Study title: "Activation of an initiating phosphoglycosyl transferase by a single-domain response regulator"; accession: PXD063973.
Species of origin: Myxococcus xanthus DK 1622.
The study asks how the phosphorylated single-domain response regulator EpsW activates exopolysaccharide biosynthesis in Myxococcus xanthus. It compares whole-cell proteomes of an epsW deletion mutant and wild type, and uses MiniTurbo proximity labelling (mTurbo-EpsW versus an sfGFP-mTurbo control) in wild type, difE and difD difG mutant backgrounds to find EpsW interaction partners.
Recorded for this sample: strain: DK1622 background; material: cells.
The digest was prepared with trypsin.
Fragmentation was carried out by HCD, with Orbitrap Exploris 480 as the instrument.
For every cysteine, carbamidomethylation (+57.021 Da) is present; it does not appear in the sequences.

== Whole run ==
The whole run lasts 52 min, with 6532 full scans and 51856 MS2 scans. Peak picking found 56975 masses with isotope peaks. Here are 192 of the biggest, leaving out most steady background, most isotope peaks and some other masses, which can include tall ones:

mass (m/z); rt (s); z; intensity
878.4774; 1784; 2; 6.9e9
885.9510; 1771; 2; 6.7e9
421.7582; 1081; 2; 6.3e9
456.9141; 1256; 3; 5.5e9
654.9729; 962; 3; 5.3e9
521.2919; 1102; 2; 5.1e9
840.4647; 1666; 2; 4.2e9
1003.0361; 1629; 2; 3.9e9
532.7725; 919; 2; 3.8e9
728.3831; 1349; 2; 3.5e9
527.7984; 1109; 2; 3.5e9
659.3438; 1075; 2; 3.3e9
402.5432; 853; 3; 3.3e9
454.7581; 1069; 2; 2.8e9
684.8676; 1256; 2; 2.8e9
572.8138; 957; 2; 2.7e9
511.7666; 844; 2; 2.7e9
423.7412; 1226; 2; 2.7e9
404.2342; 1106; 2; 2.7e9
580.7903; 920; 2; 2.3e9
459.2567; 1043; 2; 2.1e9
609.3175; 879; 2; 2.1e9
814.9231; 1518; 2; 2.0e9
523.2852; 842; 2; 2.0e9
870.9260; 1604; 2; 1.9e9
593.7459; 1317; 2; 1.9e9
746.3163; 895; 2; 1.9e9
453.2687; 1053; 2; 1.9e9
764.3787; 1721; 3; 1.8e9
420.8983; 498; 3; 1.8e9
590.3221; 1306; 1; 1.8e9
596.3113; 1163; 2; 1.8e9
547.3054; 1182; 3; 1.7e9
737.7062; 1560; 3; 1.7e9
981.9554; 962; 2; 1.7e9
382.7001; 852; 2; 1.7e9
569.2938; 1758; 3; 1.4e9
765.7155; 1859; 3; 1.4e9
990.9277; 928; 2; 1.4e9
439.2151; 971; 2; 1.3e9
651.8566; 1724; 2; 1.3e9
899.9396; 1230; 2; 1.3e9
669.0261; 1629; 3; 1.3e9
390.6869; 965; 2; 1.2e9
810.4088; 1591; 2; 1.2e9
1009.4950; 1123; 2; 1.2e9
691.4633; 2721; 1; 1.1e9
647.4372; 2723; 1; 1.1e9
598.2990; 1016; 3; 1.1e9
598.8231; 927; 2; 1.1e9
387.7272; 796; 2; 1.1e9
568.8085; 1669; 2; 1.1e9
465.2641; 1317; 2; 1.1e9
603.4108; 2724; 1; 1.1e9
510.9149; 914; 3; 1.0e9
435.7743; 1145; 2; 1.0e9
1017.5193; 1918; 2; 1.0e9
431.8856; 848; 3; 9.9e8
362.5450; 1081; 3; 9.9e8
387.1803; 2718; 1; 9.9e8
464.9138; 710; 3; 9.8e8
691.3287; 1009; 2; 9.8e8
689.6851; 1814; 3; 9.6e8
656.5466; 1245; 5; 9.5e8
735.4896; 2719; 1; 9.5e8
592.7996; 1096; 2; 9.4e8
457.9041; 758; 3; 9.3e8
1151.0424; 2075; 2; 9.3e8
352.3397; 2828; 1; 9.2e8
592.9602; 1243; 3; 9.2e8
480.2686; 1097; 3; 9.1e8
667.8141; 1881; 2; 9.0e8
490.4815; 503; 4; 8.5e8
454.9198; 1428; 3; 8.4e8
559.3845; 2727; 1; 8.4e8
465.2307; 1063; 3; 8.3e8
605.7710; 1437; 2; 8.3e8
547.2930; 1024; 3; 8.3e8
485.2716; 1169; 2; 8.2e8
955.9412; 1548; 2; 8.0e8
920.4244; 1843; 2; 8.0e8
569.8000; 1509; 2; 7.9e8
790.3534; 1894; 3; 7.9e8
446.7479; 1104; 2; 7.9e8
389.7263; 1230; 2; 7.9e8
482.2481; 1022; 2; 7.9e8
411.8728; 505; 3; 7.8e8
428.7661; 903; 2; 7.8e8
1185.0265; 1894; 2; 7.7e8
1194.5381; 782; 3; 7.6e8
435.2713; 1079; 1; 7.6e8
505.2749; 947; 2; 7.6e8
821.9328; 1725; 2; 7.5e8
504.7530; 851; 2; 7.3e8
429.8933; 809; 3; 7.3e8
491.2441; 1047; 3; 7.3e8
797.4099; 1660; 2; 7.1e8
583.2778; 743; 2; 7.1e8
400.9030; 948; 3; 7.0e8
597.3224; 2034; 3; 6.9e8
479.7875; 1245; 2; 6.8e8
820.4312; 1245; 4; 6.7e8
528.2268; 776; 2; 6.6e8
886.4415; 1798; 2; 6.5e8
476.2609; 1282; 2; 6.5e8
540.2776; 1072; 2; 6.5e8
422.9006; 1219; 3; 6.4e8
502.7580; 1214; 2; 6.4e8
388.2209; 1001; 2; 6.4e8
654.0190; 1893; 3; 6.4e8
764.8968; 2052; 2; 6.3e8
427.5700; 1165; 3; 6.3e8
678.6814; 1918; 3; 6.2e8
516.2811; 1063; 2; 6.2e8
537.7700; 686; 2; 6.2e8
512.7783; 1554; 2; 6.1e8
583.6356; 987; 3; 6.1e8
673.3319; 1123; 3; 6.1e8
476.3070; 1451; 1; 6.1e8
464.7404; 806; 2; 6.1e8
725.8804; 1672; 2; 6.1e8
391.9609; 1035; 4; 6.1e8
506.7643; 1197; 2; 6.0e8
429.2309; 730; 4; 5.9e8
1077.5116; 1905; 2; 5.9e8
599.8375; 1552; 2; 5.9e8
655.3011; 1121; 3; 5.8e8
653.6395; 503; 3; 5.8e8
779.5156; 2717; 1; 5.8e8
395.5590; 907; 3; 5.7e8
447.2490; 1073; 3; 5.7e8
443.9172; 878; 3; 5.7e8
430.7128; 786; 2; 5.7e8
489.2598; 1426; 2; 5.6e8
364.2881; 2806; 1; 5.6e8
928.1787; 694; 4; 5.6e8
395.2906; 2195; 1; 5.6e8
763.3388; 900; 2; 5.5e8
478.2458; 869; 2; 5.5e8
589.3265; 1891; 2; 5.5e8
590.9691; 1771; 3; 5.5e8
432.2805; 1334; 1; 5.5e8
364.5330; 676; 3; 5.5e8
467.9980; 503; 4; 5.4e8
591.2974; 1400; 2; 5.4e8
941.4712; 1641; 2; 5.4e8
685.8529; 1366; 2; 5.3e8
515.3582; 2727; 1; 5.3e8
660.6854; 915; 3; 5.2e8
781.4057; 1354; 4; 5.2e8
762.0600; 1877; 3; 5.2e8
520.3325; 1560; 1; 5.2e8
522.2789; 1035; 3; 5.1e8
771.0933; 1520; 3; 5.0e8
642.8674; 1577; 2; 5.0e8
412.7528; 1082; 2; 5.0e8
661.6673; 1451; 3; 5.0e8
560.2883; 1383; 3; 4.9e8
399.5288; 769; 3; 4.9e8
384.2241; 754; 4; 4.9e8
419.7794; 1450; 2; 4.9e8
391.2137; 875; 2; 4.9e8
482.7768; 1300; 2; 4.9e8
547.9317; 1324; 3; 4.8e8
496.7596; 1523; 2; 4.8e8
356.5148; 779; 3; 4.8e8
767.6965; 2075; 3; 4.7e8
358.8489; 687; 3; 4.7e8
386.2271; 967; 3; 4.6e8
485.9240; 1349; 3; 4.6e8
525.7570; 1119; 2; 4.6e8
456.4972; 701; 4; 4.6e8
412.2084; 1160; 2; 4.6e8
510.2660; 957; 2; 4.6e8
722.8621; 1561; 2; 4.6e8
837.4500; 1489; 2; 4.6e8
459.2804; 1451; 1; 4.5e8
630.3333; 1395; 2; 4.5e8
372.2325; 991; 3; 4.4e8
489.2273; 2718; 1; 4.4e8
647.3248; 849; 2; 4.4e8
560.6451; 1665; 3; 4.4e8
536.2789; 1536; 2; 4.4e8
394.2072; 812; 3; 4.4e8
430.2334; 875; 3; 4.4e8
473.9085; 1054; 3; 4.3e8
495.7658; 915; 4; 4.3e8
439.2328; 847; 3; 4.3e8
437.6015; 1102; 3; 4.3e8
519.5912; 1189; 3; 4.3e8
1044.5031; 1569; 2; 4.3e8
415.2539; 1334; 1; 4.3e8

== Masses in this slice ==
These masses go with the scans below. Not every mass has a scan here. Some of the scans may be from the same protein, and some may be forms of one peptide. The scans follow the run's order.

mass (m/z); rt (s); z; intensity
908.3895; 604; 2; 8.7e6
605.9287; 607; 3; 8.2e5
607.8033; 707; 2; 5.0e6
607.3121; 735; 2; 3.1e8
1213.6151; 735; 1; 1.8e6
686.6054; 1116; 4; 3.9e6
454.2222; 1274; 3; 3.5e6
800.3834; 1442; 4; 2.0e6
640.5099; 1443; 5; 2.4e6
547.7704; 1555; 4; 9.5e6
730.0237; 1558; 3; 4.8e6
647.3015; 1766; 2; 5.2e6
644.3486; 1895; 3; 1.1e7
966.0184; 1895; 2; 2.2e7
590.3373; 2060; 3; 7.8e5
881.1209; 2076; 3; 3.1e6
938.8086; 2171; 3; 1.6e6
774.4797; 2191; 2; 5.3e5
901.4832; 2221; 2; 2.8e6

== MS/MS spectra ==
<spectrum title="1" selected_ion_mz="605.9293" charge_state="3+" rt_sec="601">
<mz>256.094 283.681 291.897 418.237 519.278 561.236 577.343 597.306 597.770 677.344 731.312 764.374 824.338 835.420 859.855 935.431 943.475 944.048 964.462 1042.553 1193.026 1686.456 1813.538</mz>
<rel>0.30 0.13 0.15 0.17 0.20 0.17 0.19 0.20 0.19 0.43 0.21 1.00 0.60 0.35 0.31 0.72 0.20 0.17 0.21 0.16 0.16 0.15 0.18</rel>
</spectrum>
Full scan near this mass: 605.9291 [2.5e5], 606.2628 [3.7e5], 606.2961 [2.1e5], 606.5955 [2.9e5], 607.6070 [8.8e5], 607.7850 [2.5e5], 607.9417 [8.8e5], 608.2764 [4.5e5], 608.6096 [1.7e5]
Best match: DSASESSTSEASASTDVGK [strong]
Explained peaks: 256.09: b3-H2O, 418.24: y4, 519.28: y5, 677.34: y7, 764.37: y8, 835.42: y9, 964.46: y10

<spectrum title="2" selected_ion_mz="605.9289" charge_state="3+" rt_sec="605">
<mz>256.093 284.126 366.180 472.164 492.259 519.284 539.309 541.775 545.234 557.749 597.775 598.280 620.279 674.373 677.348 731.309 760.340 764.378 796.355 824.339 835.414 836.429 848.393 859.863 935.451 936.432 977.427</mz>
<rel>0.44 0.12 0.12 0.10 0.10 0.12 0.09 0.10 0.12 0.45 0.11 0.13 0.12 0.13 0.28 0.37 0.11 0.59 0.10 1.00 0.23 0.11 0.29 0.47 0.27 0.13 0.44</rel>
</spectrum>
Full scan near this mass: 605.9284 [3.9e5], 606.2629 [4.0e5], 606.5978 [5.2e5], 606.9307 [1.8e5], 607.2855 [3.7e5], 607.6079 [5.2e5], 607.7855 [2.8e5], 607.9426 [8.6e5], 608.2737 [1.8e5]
The same precursor as scan 1 and at about the same time. Recurring here: scan 1's y5, y7, y8 and y9.
Best match: DSASESSTSEASASTDVGK [strong]
Explained peaks: 256.09: b3-H2O, 472.16: b5-H2O, 519.28: y5, 620.28: y13(2+), 677.35: y7, 764.38: y8, 835.41: y9

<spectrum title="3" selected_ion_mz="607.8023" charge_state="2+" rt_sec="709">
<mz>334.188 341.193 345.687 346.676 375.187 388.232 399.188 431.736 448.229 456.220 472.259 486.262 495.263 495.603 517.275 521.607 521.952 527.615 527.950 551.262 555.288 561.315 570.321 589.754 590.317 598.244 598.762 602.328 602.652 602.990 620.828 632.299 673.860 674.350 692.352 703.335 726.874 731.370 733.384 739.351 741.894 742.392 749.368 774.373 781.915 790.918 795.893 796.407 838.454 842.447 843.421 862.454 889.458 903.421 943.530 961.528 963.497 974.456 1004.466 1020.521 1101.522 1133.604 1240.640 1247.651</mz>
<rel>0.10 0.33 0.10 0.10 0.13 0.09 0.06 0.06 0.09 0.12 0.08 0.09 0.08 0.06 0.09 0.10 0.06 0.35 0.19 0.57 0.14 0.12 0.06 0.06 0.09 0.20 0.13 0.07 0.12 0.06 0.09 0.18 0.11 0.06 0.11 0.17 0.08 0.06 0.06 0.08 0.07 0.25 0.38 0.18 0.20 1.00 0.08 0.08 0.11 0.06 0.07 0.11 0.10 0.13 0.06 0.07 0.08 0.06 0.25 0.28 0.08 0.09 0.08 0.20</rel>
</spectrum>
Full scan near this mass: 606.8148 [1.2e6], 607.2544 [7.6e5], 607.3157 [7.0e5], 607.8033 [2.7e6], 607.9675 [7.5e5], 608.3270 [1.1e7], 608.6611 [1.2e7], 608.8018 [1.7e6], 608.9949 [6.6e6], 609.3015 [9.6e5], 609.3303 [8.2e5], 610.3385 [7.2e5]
Best match: IPTEAAN(deam)EAAAR [very strong]
Explained peaks: 388.23: y4, 517.28: y5, 551.26: y11(2+), 632.30: y6, 703.34: y7, 774.37: y8, 903.42: y9, 1004.47: y10, 1101.52: y11

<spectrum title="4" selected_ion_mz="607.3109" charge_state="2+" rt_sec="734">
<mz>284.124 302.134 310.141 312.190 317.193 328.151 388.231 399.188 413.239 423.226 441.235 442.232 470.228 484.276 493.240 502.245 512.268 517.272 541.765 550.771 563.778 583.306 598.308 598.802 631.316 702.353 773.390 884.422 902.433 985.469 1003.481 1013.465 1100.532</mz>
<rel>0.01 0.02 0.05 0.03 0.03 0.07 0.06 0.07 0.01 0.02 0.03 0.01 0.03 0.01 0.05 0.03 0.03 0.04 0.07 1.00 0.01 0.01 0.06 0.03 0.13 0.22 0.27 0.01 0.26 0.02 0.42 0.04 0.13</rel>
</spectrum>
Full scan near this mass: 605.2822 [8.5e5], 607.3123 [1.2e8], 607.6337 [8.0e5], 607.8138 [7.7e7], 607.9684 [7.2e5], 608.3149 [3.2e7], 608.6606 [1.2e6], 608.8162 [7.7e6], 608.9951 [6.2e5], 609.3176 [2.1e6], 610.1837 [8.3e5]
Relative to scan 3, this peptide measures about 0.98 Da lighter. Shared peaks include scan 3's y4 and y5. Moved by the same mass: scan 3's y6 to 631.32, y7 to 702.35, y8 to 773.39, y9 to 902.43, y10 to 1003.48.
Best match: IPTEAANEAAAR [very strong]
Explained peaks: 284.12: int TEA-H2O, 302.13: int TEA, 310.14: int PTE-H2O, 312.19: b3, 317.19: y3, 328.15: int PTE, 388.23: y4, 399.19: int PTEA, 413.24: a4, 423.23: b4-H2O, 441.24: b4, 470.23: int PTEAA, 484.28: a5, 493.24: y10-H2O(2+), 502.25: y10(2+), 512.27: b5, 517.27: y5, 541.77: y11-H2O(2+), 550.77: y11(2+), 583.31: b6, 598.31: precursor-H2O(2+), 598.80: precursor-NH3(2+), 631.32: y6, 702.35: y7, 773.39: y8, 884.42: y9-H2O, 902.43: y9, 985.47: y10-H2O, 1003.48: y10, 1100.53: y11

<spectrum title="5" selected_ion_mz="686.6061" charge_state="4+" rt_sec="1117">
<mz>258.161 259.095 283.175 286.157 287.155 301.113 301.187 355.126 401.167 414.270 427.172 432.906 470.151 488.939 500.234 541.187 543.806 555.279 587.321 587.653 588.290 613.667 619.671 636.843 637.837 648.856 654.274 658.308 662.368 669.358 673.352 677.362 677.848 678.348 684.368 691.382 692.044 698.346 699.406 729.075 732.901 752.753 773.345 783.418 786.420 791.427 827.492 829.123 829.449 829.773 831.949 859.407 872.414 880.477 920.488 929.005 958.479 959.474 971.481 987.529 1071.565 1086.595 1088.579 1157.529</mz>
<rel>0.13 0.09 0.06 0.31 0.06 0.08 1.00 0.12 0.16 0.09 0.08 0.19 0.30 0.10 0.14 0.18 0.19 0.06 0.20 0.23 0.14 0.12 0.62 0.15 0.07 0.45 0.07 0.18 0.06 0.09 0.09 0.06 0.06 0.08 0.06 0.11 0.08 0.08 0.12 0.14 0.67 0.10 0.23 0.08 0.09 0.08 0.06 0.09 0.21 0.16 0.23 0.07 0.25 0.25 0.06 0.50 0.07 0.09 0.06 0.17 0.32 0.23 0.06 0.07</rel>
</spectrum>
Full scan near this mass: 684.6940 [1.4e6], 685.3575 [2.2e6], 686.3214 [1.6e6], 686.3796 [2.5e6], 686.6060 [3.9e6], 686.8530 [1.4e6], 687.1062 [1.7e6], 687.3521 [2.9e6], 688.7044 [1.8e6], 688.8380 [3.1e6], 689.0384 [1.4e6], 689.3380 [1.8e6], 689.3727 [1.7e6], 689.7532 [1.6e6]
Best match: EENDALSKPPPTPAPALGREPVSQSR [very strong]
Explained peaks: 259.10: b2, 301.11: int NDA, 355.13: b3-H2O, 432.91: y12(3+), 470.15: b4-H2O, 488.94: y14(3+), 541.19: b5-H2O, 587.32: y17(3+), 587.65: y17(3+) iso1, 619.67: y18(3+), 648.86: y12(2+), 654.27: b6-H2O, 662.37: y19(3+), 684.37: y13(2+), 691.38: y20(3+), 729.08: y21(3+), 732.90: y14(2+), 752.75: y22(3+), 783.42: y15(2+), 831.95: y16(2+), 880.48: y17(2+), 920.49: y18-NH3(2+), 929.01: y18(2+)
Probable second peptide in the scan: VWVCKGEVLPGK [z=2] - 286.16: b2, 301.19: y3, 414.27: y4, 673.35: b5, 699.41: y7, 958.48: b8, 987.53: y9, 1071.57: b9, 1086.60: y10

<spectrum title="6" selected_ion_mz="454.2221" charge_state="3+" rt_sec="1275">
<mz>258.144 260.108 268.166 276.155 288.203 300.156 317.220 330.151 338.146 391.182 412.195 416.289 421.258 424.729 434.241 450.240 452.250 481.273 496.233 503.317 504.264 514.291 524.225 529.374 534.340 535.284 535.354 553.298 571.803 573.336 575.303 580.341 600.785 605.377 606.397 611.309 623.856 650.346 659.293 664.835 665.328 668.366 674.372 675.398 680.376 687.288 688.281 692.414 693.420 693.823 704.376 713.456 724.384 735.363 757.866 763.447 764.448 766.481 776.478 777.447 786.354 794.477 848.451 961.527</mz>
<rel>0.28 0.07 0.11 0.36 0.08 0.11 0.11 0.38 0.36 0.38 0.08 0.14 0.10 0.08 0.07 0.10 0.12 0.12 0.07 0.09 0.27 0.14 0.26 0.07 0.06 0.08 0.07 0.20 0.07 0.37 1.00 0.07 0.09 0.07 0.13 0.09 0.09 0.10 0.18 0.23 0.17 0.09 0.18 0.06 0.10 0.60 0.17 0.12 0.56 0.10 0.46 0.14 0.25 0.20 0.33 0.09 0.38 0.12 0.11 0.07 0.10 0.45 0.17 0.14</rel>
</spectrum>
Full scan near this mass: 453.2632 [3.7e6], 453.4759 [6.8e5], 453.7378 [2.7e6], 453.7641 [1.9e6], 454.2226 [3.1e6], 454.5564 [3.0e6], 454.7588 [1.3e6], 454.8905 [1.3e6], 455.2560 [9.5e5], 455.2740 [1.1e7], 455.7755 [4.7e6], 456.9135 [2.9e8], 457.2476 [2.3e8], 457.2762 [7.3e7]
Best match: AHEWYVAIDEK [very strong]
Explained peaks: 258.14: y2-H2O, 276.16: y2, 300.16: int AID, 338.15: b3, 391.18: y3, 496.23: a4, 504.26: y4, 524.23: b4, 575.30: y5, 659.29: a5, 674.37: y6, 687.29: b5, 786.35: b6

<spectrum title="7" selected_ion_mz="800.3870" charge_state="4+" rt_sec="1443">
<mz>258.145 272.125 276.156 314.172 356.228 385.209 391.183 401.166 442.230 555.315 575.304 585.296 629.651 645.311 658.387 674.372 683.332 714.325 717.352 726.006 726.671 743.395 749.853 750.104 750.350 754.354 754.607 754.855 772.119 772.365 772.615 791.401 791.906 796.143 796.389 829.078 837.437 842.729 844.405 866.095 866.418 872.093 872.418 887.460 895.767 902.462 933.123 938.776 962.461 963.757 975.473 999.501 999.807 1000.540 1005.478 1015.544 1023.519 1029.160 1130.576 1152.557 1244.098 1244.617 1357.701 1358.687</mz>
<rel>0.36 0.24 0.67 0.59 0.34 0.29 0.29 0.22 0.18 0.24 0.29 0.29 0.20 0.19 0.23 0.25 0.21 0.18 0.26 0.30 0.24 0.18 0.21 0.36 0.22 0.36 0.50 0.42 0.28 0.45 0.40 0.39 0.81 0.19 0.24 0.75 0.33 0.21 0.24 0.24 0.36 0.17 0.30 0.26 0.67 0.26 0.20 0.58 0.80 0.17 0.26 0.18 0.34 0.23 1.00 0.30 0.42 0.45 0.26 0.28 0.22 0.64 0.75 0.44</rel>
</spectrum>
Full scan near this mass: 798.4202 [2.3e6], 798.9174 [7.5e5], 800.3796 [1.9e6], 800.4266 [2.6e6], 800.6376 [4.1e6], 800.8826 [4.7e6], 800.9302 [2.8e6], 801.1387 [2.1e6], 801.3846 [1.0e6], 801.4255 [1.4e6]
Against scan 6, the neutral mass is about 1837.87 Da heavier. The peaks in common include that scan's y2, y3, y5 and y6.
Best match: LAEAEAEPDKEEAKANAAAHEWYVAIDEK [very strong]
Explained peaks: 258.15: y2-H2O, 272.13: int AEA, 276.16: y2, 314.17: b3, 385.21: b4, 391.18: y3, 401.17: int AEAE, 575.30: y5, 585.30: b6, 629.65: y17(3+), 645.31: y10(2+), 674.37: y6, 714.33: b7, 726.01: b21(3+), 754.35: y27(4+), 754.61: y27(4+) iso1, 754.86: y27(4+) iso2, 772.12: y28(4+), 772.37: y28(4+) iso1, 772.62: y28(4+) iso2, 829.08: y22(3+), 837.44: y7, 844.41: y15(2+), 872.09: y23(3+), 895.77: y24(3+), 938.78: y25(3+), 962.46: y26(3+), 999.50: y18-H2O(2+), 1005.48: y27(3+), 1023.52: y8, 1029.16: y28(3+), 1152.56: y9
Probable second peptide in the scan: NKLNDLEDALQQAK [z=2] - 356.23: b3, 658.39: y6, 902.46: y8, 1015.54: y9, 1130.58: y10, 1244.62: y11, 1357.70: y12

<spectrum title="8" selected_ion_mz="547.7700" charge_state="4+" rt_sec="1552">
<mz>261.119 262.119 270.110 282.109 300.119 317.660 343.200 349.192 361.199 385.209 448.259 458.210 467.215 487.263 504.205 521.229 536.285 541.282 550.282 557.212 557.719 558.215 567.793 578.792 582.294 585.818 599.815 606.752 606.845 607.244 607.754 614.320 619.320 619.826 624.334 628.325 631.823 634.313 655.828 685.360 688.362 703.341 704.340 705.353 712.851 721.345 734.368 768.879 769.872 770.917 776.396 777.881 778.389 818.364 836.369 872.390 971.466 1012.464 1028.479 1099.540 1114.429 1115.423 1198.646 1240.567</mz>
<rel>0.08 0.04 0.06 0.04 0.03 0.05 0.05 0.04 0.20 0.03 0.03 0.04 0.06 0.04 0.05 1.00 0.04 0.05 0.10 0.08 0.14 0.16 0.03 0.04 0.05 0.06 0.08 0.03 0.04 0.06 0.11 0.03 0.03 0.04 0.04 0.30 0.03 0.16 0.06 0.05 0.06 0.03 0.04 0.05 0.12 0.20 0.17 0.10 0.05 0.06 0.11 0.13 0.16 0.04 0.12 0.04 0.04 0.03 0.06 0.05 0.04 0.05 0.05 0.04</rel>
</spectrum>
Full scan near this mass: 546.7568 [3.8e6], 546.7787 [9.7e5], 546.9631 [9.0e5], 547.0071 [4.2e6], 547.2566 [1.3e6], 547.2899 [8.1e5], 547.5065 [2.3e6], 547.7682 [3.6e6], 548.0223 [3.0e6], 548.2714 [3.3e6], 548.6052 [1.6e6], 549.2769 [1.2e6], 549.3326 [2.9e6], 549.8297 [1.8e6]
Best match: VKDLWDRGEVGPDSLCWR [very strong]
Explained peaks: 261.12: y3(2+), 270.11: int GPD, 282.11: int PDS-H2O, 300.12: int PDS, 317.66: y4(2+), 343.20: b3, 361.20: y2, 458.21: y7-H2O(2+), 467.22: y7(2+), 504.21: y3-NH3, 521.23: y3, 550.28: b9(2+), 599.82: b10(2+), 619.32: b11-H2O(2+), 619.83: b11-H2O(2+) iso1, 628.33: b11(2+), 634.31: y4, 703.34: y5-H2O, 721.35: y5, 734.37: b13(2+), 768.88: b14-H2O(2+), 777.88: b14(2+), 778.39: b14(2+) iso1, 818.36: y6-H2O, 836.37: y6

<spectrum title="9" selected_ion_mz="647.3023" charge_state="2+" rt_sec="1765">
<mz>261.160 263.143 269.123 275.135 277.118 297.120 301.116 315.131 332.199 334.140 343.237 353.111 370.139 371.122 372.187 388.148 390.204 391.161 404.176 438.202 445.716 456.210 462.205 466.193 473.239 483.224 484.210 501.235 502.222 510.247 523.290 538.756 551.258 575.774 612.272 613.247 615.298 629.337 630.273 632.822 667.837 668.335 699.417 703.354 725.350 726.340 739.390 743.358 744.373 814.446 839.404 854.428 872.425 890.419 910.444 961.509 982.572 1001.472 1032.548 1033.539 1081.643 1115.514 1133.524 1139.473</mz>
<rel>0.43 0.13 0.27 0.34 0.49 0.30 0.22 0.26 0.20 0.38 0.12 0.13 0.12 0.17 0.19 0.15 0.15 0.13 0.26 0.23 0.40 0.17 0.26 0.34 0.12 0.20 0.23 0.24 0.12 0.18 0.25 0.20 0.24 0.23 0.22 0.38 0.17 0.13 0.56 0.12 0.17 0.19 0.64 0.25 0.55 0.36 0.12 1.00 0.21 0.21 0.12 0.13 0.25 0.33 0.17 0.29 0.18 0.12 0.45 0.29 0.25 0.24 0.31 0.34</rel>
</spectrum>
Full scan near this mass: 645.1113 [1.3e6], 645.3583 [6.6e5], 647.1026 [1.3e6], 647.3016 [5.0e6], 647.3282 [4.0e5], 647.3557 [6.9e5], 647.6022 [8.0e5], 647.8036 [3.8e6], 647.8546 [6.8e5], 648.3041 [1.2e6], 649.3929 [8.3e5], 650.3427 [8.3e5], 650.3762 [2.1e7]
Best match: QGDSIELFEGGAA [very strong]
Explained peaks: 275.14: y4, 301.12: b3, 315.13: int EGGA, 334.14: int FEG, 370.14: b4-H2O, 371.12: b4-NH3, 388.15: b4, 390.20: int ELF, 391.16: int FEGG, 404.18: y5, 473.24: a5, 483.22: b5-H2O, 484.21: b5-NH3, 501.24: b5, 612.27: b6-H2O, 613.25: b6-NH3, 630.27: b6, 725.35: b7-H2O, 726.34: b7-NH3, 743.36: b7, 872.43: b8-H2O, 890.42: b8, 1001.47: b9-H2O, 1115.51: b11-H2O, 1133.52: b11

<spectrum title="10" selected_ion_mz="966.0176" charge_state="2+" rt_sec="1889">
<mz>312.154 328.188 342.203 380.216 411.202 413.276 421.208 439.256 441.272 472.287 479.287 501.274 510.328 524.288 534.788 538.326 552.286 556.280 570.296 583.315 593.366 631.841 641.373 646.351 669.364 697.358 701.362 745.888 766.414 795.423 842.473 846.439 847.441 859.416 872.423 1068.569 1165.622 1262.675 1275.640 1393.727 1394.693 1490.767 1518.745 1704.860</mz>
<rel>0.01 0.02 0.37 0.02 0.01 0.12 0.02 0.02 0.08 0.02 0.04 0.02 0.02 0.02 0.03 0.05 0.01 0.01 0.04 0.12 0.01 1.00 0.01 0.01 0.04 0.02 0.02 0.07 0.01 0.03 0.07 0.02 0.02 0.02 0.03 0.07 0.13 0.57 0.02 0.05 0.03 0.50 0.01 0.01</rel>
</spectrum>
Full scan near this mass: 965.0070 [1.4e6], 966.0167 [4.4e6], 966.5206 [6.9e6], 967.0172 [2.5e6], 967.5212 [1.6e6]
Best match: LLDVPMPPPEPVSSPSLR [very strong]
Explained peaks: 312.15: int DVP, 328.19: int LDV, 342.20: b3, 413.28: a4, 421.21: int PPPE, 441.27: b4, 472.29: y4, 510.33: a5, 534.79: y10(2+), 538.33: b5, 583.32: y11(2+), 631.84: y12(2+), 641.37: a6, 646.35: y6, 669.36: b6, 697.36: y13(2+), 745.89: y14(2+), 766.41: b7, 795.42: y15(2+), 842.47: y8, 1068.57: y10, 1165.62: y11, 1262.68: y12, 1393.73: y13, 1490.77: y14, 1704.86: y16

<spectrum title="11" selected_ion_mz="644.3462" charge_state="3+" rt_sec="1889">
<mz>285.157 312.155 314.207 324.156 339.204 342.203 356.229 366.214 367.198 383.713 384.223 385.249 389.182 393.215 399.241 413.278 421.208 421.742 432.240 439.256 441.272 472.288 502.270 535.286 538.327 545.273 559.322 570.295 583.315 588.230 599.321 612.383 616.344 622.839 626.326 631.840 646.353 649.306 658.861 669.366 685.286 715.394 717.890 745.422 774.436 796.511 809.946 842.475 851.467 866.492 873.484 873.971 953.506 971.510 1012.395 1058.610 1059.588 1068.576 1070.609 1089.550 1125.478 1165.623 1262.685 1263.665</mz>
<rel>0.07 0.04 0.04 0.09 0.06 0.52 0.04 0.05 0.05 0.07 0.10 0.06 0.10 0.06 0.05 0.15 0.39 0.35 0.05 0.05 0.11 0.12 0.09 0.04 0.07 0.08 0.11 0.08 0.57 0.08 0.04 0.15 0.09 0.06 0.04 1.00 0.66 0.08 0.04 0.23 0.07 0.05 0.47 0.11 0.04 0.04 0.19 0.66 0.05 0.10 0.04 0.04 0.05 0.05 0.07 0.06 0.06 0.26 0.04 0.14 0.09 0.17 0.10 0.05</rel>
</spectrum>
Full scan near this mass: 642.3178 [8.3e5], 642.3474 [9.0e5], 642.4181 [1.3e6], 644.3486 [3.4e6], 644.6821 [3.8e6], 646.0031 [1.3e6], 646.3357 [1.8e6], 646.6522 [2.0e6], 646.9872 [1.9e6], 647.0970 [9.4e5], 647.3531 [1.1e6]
The same neutral mass as scan 10, at another charge and at about the same time. The peaks in common include scan 10's y4, y6, y8, y10, y11, y11(2+), y12 and y12(2+).
Best match: LLDVPMPPPEPVSSPSLR [very strong]
Explained peaks: 312.16: int DVP, 314.21: a3, 324.16: int PPE, 342.20: b3, 413.28: a4, 421.21: int PPPE, 421.74: y8(2+), 441.27: b4, 472.29: y4, 538.33: b5, 559.32: y5, 583.32: y11(2+), 622.84: y12-H2O(2+), 631.84: y12(2+), 646.35: y6, 649.31: int PMPPPE, 669.37: b6, 745.42: y7, 842.48: y8, 953.51: y9-H2O, 971.51: y9, 1068.58: y10, 1165.62: y11, 1262.69: y12

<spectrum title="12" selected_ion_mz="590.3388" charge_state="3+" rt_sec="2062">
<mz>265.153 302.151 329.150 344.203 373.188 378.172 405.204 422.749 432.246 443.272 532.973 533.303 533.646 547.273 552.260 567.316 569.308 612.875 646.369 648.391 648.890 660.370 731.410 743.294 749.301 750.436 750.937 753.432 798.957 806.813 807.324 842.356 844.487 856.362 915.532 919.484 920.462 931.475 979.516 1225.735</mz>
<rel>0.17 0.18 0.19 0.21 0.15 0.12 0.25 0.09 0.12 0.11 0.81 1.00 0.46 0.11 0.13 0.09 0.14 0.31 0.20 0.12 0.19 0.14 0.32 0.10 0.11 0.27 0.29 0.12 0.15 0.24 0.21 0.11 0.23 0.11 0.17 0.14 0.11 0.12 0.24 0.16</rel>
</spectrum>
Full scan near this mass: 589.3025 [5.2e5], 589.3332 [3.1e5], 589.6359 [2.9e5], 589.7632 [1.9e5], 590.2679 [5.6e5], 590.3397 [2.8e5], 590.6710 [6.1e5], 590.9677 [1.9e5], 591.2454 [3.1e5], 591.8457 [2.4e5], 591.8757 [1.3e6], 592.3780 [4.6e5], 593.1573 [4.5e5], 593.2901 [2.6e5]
Best match: TAPGFAPVLALALDKER [very strong]
Explained peaks: 302.15: int PGF, 373.19: int APGF, 422.75: y7(2+), 532.97: y15(3+), 533.30: y15(3+) iso1, 569.31: int PGFAPV, 612.88: y11(2+), 648.39: y12(2+), 648.89: y12(2+) iso1, 660.37: y5, 731.41: y6, 750.44: y14(2+), 750.94: y14(2+) iso1, 798.96: y15(2+), 844.49: y7, 915.53: y8

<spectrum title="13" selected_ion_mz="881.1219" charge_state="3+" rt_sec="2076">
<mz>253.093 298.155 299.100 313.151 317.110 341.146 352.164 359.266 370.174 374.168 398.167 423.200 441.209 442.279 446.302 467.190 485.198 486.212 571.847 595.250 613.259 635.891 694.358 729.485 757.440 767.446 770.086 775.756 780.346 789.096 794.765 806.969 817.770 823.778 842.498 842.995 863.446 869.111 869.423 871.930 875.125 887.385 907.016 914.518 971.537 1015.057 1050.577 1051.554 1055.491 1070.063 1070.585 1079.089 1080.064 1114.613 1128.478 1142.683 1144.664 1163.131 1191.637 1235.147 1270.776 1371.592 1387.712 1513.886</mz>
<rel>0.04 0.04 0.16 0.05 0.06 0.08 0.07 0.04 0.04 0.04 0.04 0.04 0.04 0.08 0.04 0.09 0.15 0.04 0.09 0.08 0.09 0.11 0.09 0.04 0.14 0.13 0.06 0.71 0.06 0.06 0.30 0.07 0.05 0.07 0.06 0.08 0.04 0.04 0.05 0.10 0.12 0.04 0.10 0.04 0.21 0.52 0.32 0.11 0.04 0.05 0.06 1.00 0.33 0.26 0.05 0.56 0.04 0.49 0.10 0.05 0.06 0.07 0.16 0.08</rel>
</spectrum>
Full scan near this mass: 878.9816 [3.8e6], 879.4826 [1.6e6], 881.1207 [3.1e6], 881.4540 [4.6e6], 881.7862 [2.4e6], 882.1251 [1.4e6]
Best match: GDSGPAGASEEAVGWKPSAASVLASLVK [very strong]
Explained peaks: 299.10: b4-H2O, 313.15: int SGPA, 317.11: b4, 359.27: y3, 446.30: y4, 467.19: b6-H2O, 485.20: b6, 571.85: y12(2+), 595.25: b8-H2O, 613.26: b8, 635.89: y13(2+), 729.49: y7, 757.44: y15(2+), 794.77: y25(3+), 806.97: y16(2+), 823.78: y26(3+), 842.50: y17(2+), 843.00: y17(2+) iso1, 875.13: precursor-H2O(3+), 907.02: y18(2+), 971.54: y19(2+), 1015.06: y20(2+), 1050.58: y21(2+), 1070.06: y22-H2O(2+), 1070.59: y22-NH3(2+), 1079.09: y22(2+), 1114.61: y23(2+), 1128.48: b13, 1142.68: y12, 1163.13: y24(2+), 1191.64: y25(2+), 1235.15: y26(2+), 1270.78: y13, 1371.59: b15, 1513.89: y15
Probable second peptide in the scan: GTNTPDGFGFPDLPLGR [z=2] - 374.17: b4, 442.28: y4, 767.45: y7, 914.52: y8, 1387.71: y13

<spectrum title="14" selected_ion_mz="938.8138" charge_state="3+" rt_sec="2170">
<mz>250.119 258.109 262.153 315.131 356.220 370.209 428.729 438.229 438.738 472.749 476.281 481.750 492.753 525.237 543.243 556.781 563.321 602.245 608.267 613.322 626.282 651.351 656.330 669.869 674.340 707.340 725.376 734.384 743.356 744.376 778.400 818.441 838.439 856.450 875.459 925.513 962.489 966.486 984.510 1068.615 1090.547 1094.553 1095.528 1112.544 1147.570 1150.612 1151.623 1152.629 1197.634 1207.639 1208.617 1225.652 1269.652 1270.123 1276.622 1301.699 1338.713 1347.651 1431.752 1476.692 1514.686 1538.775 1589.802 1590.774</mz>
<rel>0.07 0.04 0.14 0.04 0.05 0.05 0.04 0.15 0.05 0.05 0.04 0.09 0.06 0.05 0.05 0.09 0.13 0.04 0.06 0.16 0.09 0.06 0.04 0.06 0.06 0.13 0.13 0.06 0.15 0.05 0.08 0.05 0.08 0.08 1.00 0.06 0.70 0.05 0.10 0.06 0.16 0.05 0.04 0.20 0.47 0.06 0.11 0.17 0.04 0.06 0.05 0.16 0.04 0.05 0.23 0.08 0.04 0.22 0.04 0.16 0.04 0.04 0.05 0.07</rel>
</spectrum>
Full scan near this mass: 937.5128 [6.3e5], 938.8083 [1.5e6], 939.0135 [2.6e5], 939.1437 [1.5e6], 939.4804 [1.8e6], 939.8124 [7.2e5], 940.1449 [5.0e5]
Best match: EIGDQTVLQQLLEAEGQSPSQSTLSR [strong]
Explained peaks: 258.11: int AEG, 262.15: y2, 315.13: int EGQ, 356.22: int LLE, 370.21: int LQQ, 438.23: y8(2+), 472.75: y9-H2O(2+), 476.28: y4, 481.75: y9(2+), 525.24: b5-H2O, 543.24: b5, 563.32: y5, 626.28: b6-H2O, 674.34: y13(2+), 743.36: b7, 778.40: y7, 838.44: b8-H2O, 856.45: b8, 875.46: y8, 962.49: y9, 966.49: b9-H2O, 984.51: b9, 1090.55: y10, 1094.55: b10-H2O, 1095.53: b10-NH3, 1112.54: b10, 1147.57: y11, 1207.64: b11-H2O, 1208.62: b11-NH3, 1225.65: b11, 1276.62: y12, 1338.71: b12, 1347.65: y13, 1476.69: y14, 1589.80: y15

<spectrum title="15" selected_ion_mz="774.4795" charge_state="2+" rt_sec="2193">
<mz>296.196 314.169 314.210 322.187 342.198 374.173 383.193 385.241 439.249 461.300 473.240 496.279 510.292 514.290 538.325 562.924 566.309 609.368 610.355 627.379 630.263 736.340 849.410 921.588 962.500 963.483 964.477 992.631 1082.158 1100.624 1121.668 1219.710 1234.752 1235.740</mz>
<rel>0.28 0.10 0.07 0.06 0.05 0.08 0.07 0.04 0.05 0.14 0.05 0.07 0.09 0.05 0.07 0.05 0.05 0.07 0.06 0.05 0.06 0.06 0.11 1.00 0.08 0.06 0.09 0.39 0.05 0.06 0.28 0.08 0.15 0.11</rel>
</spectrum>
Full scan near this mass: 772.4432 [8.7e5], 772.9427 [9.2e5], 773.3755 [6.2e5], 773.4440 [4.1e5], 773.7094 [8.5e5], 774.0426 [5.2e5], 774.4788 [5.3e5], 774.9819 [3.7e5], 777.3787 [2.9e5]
Best match: VTILEAPPNLLVIR [strong]
Explained peaks: 296.20: b3-H2O, 314.21: b3, 461.30: y8(2+), 538.33: b5-H2O, 609.37: b6-H2O, 627.38: b6, 921.59: y8, 992.63: y9, 1121.67: y10, 1234.75: y11

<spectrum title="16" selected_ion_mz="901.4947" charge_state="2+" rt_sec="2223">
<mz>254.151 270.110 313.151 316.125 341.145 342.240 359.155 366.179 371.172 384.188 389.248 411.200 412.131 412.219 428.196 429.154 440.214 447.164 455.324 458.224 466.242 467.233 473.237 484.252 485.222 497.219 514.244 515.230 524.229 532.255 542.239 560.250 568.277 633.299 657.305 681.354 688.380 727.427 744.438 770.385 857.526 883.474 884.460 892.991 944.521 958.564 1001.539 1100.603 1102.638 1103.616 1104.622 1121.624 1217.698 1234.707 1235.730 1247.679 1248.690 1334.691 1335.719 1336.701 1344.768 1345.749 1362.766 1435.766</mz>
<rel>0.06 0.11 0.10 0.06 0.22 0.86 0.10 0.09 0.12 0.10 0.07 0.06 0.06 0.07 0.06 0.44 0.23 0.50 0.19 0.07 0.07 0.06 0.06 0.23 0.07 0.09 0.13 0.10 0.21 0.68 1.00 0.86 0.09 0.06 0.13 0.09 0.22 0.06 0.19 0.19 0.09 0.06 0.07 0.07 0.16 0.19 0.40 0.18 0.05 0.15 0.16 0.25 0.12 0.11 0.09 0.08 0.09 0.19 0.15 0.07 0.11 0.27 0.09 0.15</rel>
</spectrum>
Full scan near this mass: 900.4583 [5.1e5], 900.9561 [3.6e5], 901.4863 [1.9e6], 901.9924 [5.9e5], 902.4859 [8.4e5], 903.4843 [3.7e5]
Best match: VGPLTSFVGPYPLEIGR [strong]
Explained peaks: 254.15: b3, 892.99: precursor-NH3(2+), 944.52: y8, 1001.54: y9, 1100.60: y10, 1247.68: y11, 1248.69: y11 iso1, 1334.69: y12, 1435.77: y13

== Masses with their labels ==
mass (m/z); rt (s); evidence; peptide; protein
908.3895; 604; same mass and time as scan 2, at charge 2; DSASESSTSEASASTDVGK; agmX
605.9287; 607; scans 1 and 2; DSASESSTSEASASTDVGK; agmX
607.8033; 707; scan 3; IPTEAAN(deam)EAAAR; agmX
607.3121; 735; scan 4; IPTEAANEAAAR; agmX
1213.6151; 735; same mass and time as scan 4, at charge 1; IPTEAANEAAAR; agmX
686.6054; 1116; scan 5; EENDALSKPPPTPAPALGREPVSQSR; agmX
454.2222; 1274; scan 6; AHEWYVAIDEK; agmX
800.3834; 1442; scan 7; LAEAEAEPDKEEAKANAAAHEWYVAIDEK; agmX
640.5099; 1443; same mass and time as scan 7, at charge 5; LAEAEAEPDKEEAKANAAAHEWYVAIDEK; agmX
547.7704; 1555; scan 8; VKDLWDRGEVGPDSLCWR; agmX
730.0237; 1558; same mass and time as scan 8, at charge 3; VKDLWDRGEVGPDSLCWR; agmX
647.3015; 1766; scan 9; QGDSIELFEGGAA; rplW
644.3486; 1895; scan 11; LLDVPMPPPEPVSSPSLR; agmX
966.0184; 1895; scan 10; LLDVPMPPPEPVSSPSLR; agmX
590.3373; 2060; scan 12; TAPGFAPVLALALDKER; argR
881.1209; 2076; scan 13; GDSGPAGASEEAVGWKPSAASVLASLVK; agmX
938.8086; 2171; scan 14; EIGDQTVLQQLLEAEGQSPSQSTLSR; argR
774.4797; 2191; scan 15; VTILEAPPNLLVIR; argR
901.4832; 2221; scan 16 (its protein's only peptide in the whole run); VGPLTSFVGPYPLEIGR; PIG-L family deacetylase (Q1CZ50) (rests on one peptide)

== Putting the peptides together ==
- Scans 1, 2, 3, 4, 5, 6, 7, 8, 10, 11 and 13: 8 peptides of Adventurous gliding motility protein AgmX (agmX, Q1D2V2). These scans cover residues 47-65, 110-121, 131-159, 169-186 and 244-315 of its 674 residues.
- Scans 12, 14 and 15: 3 peptides of Arginine repressor (argR, Q1D266). These scans cover residues 19-44 and 74-104 of its 144 residues.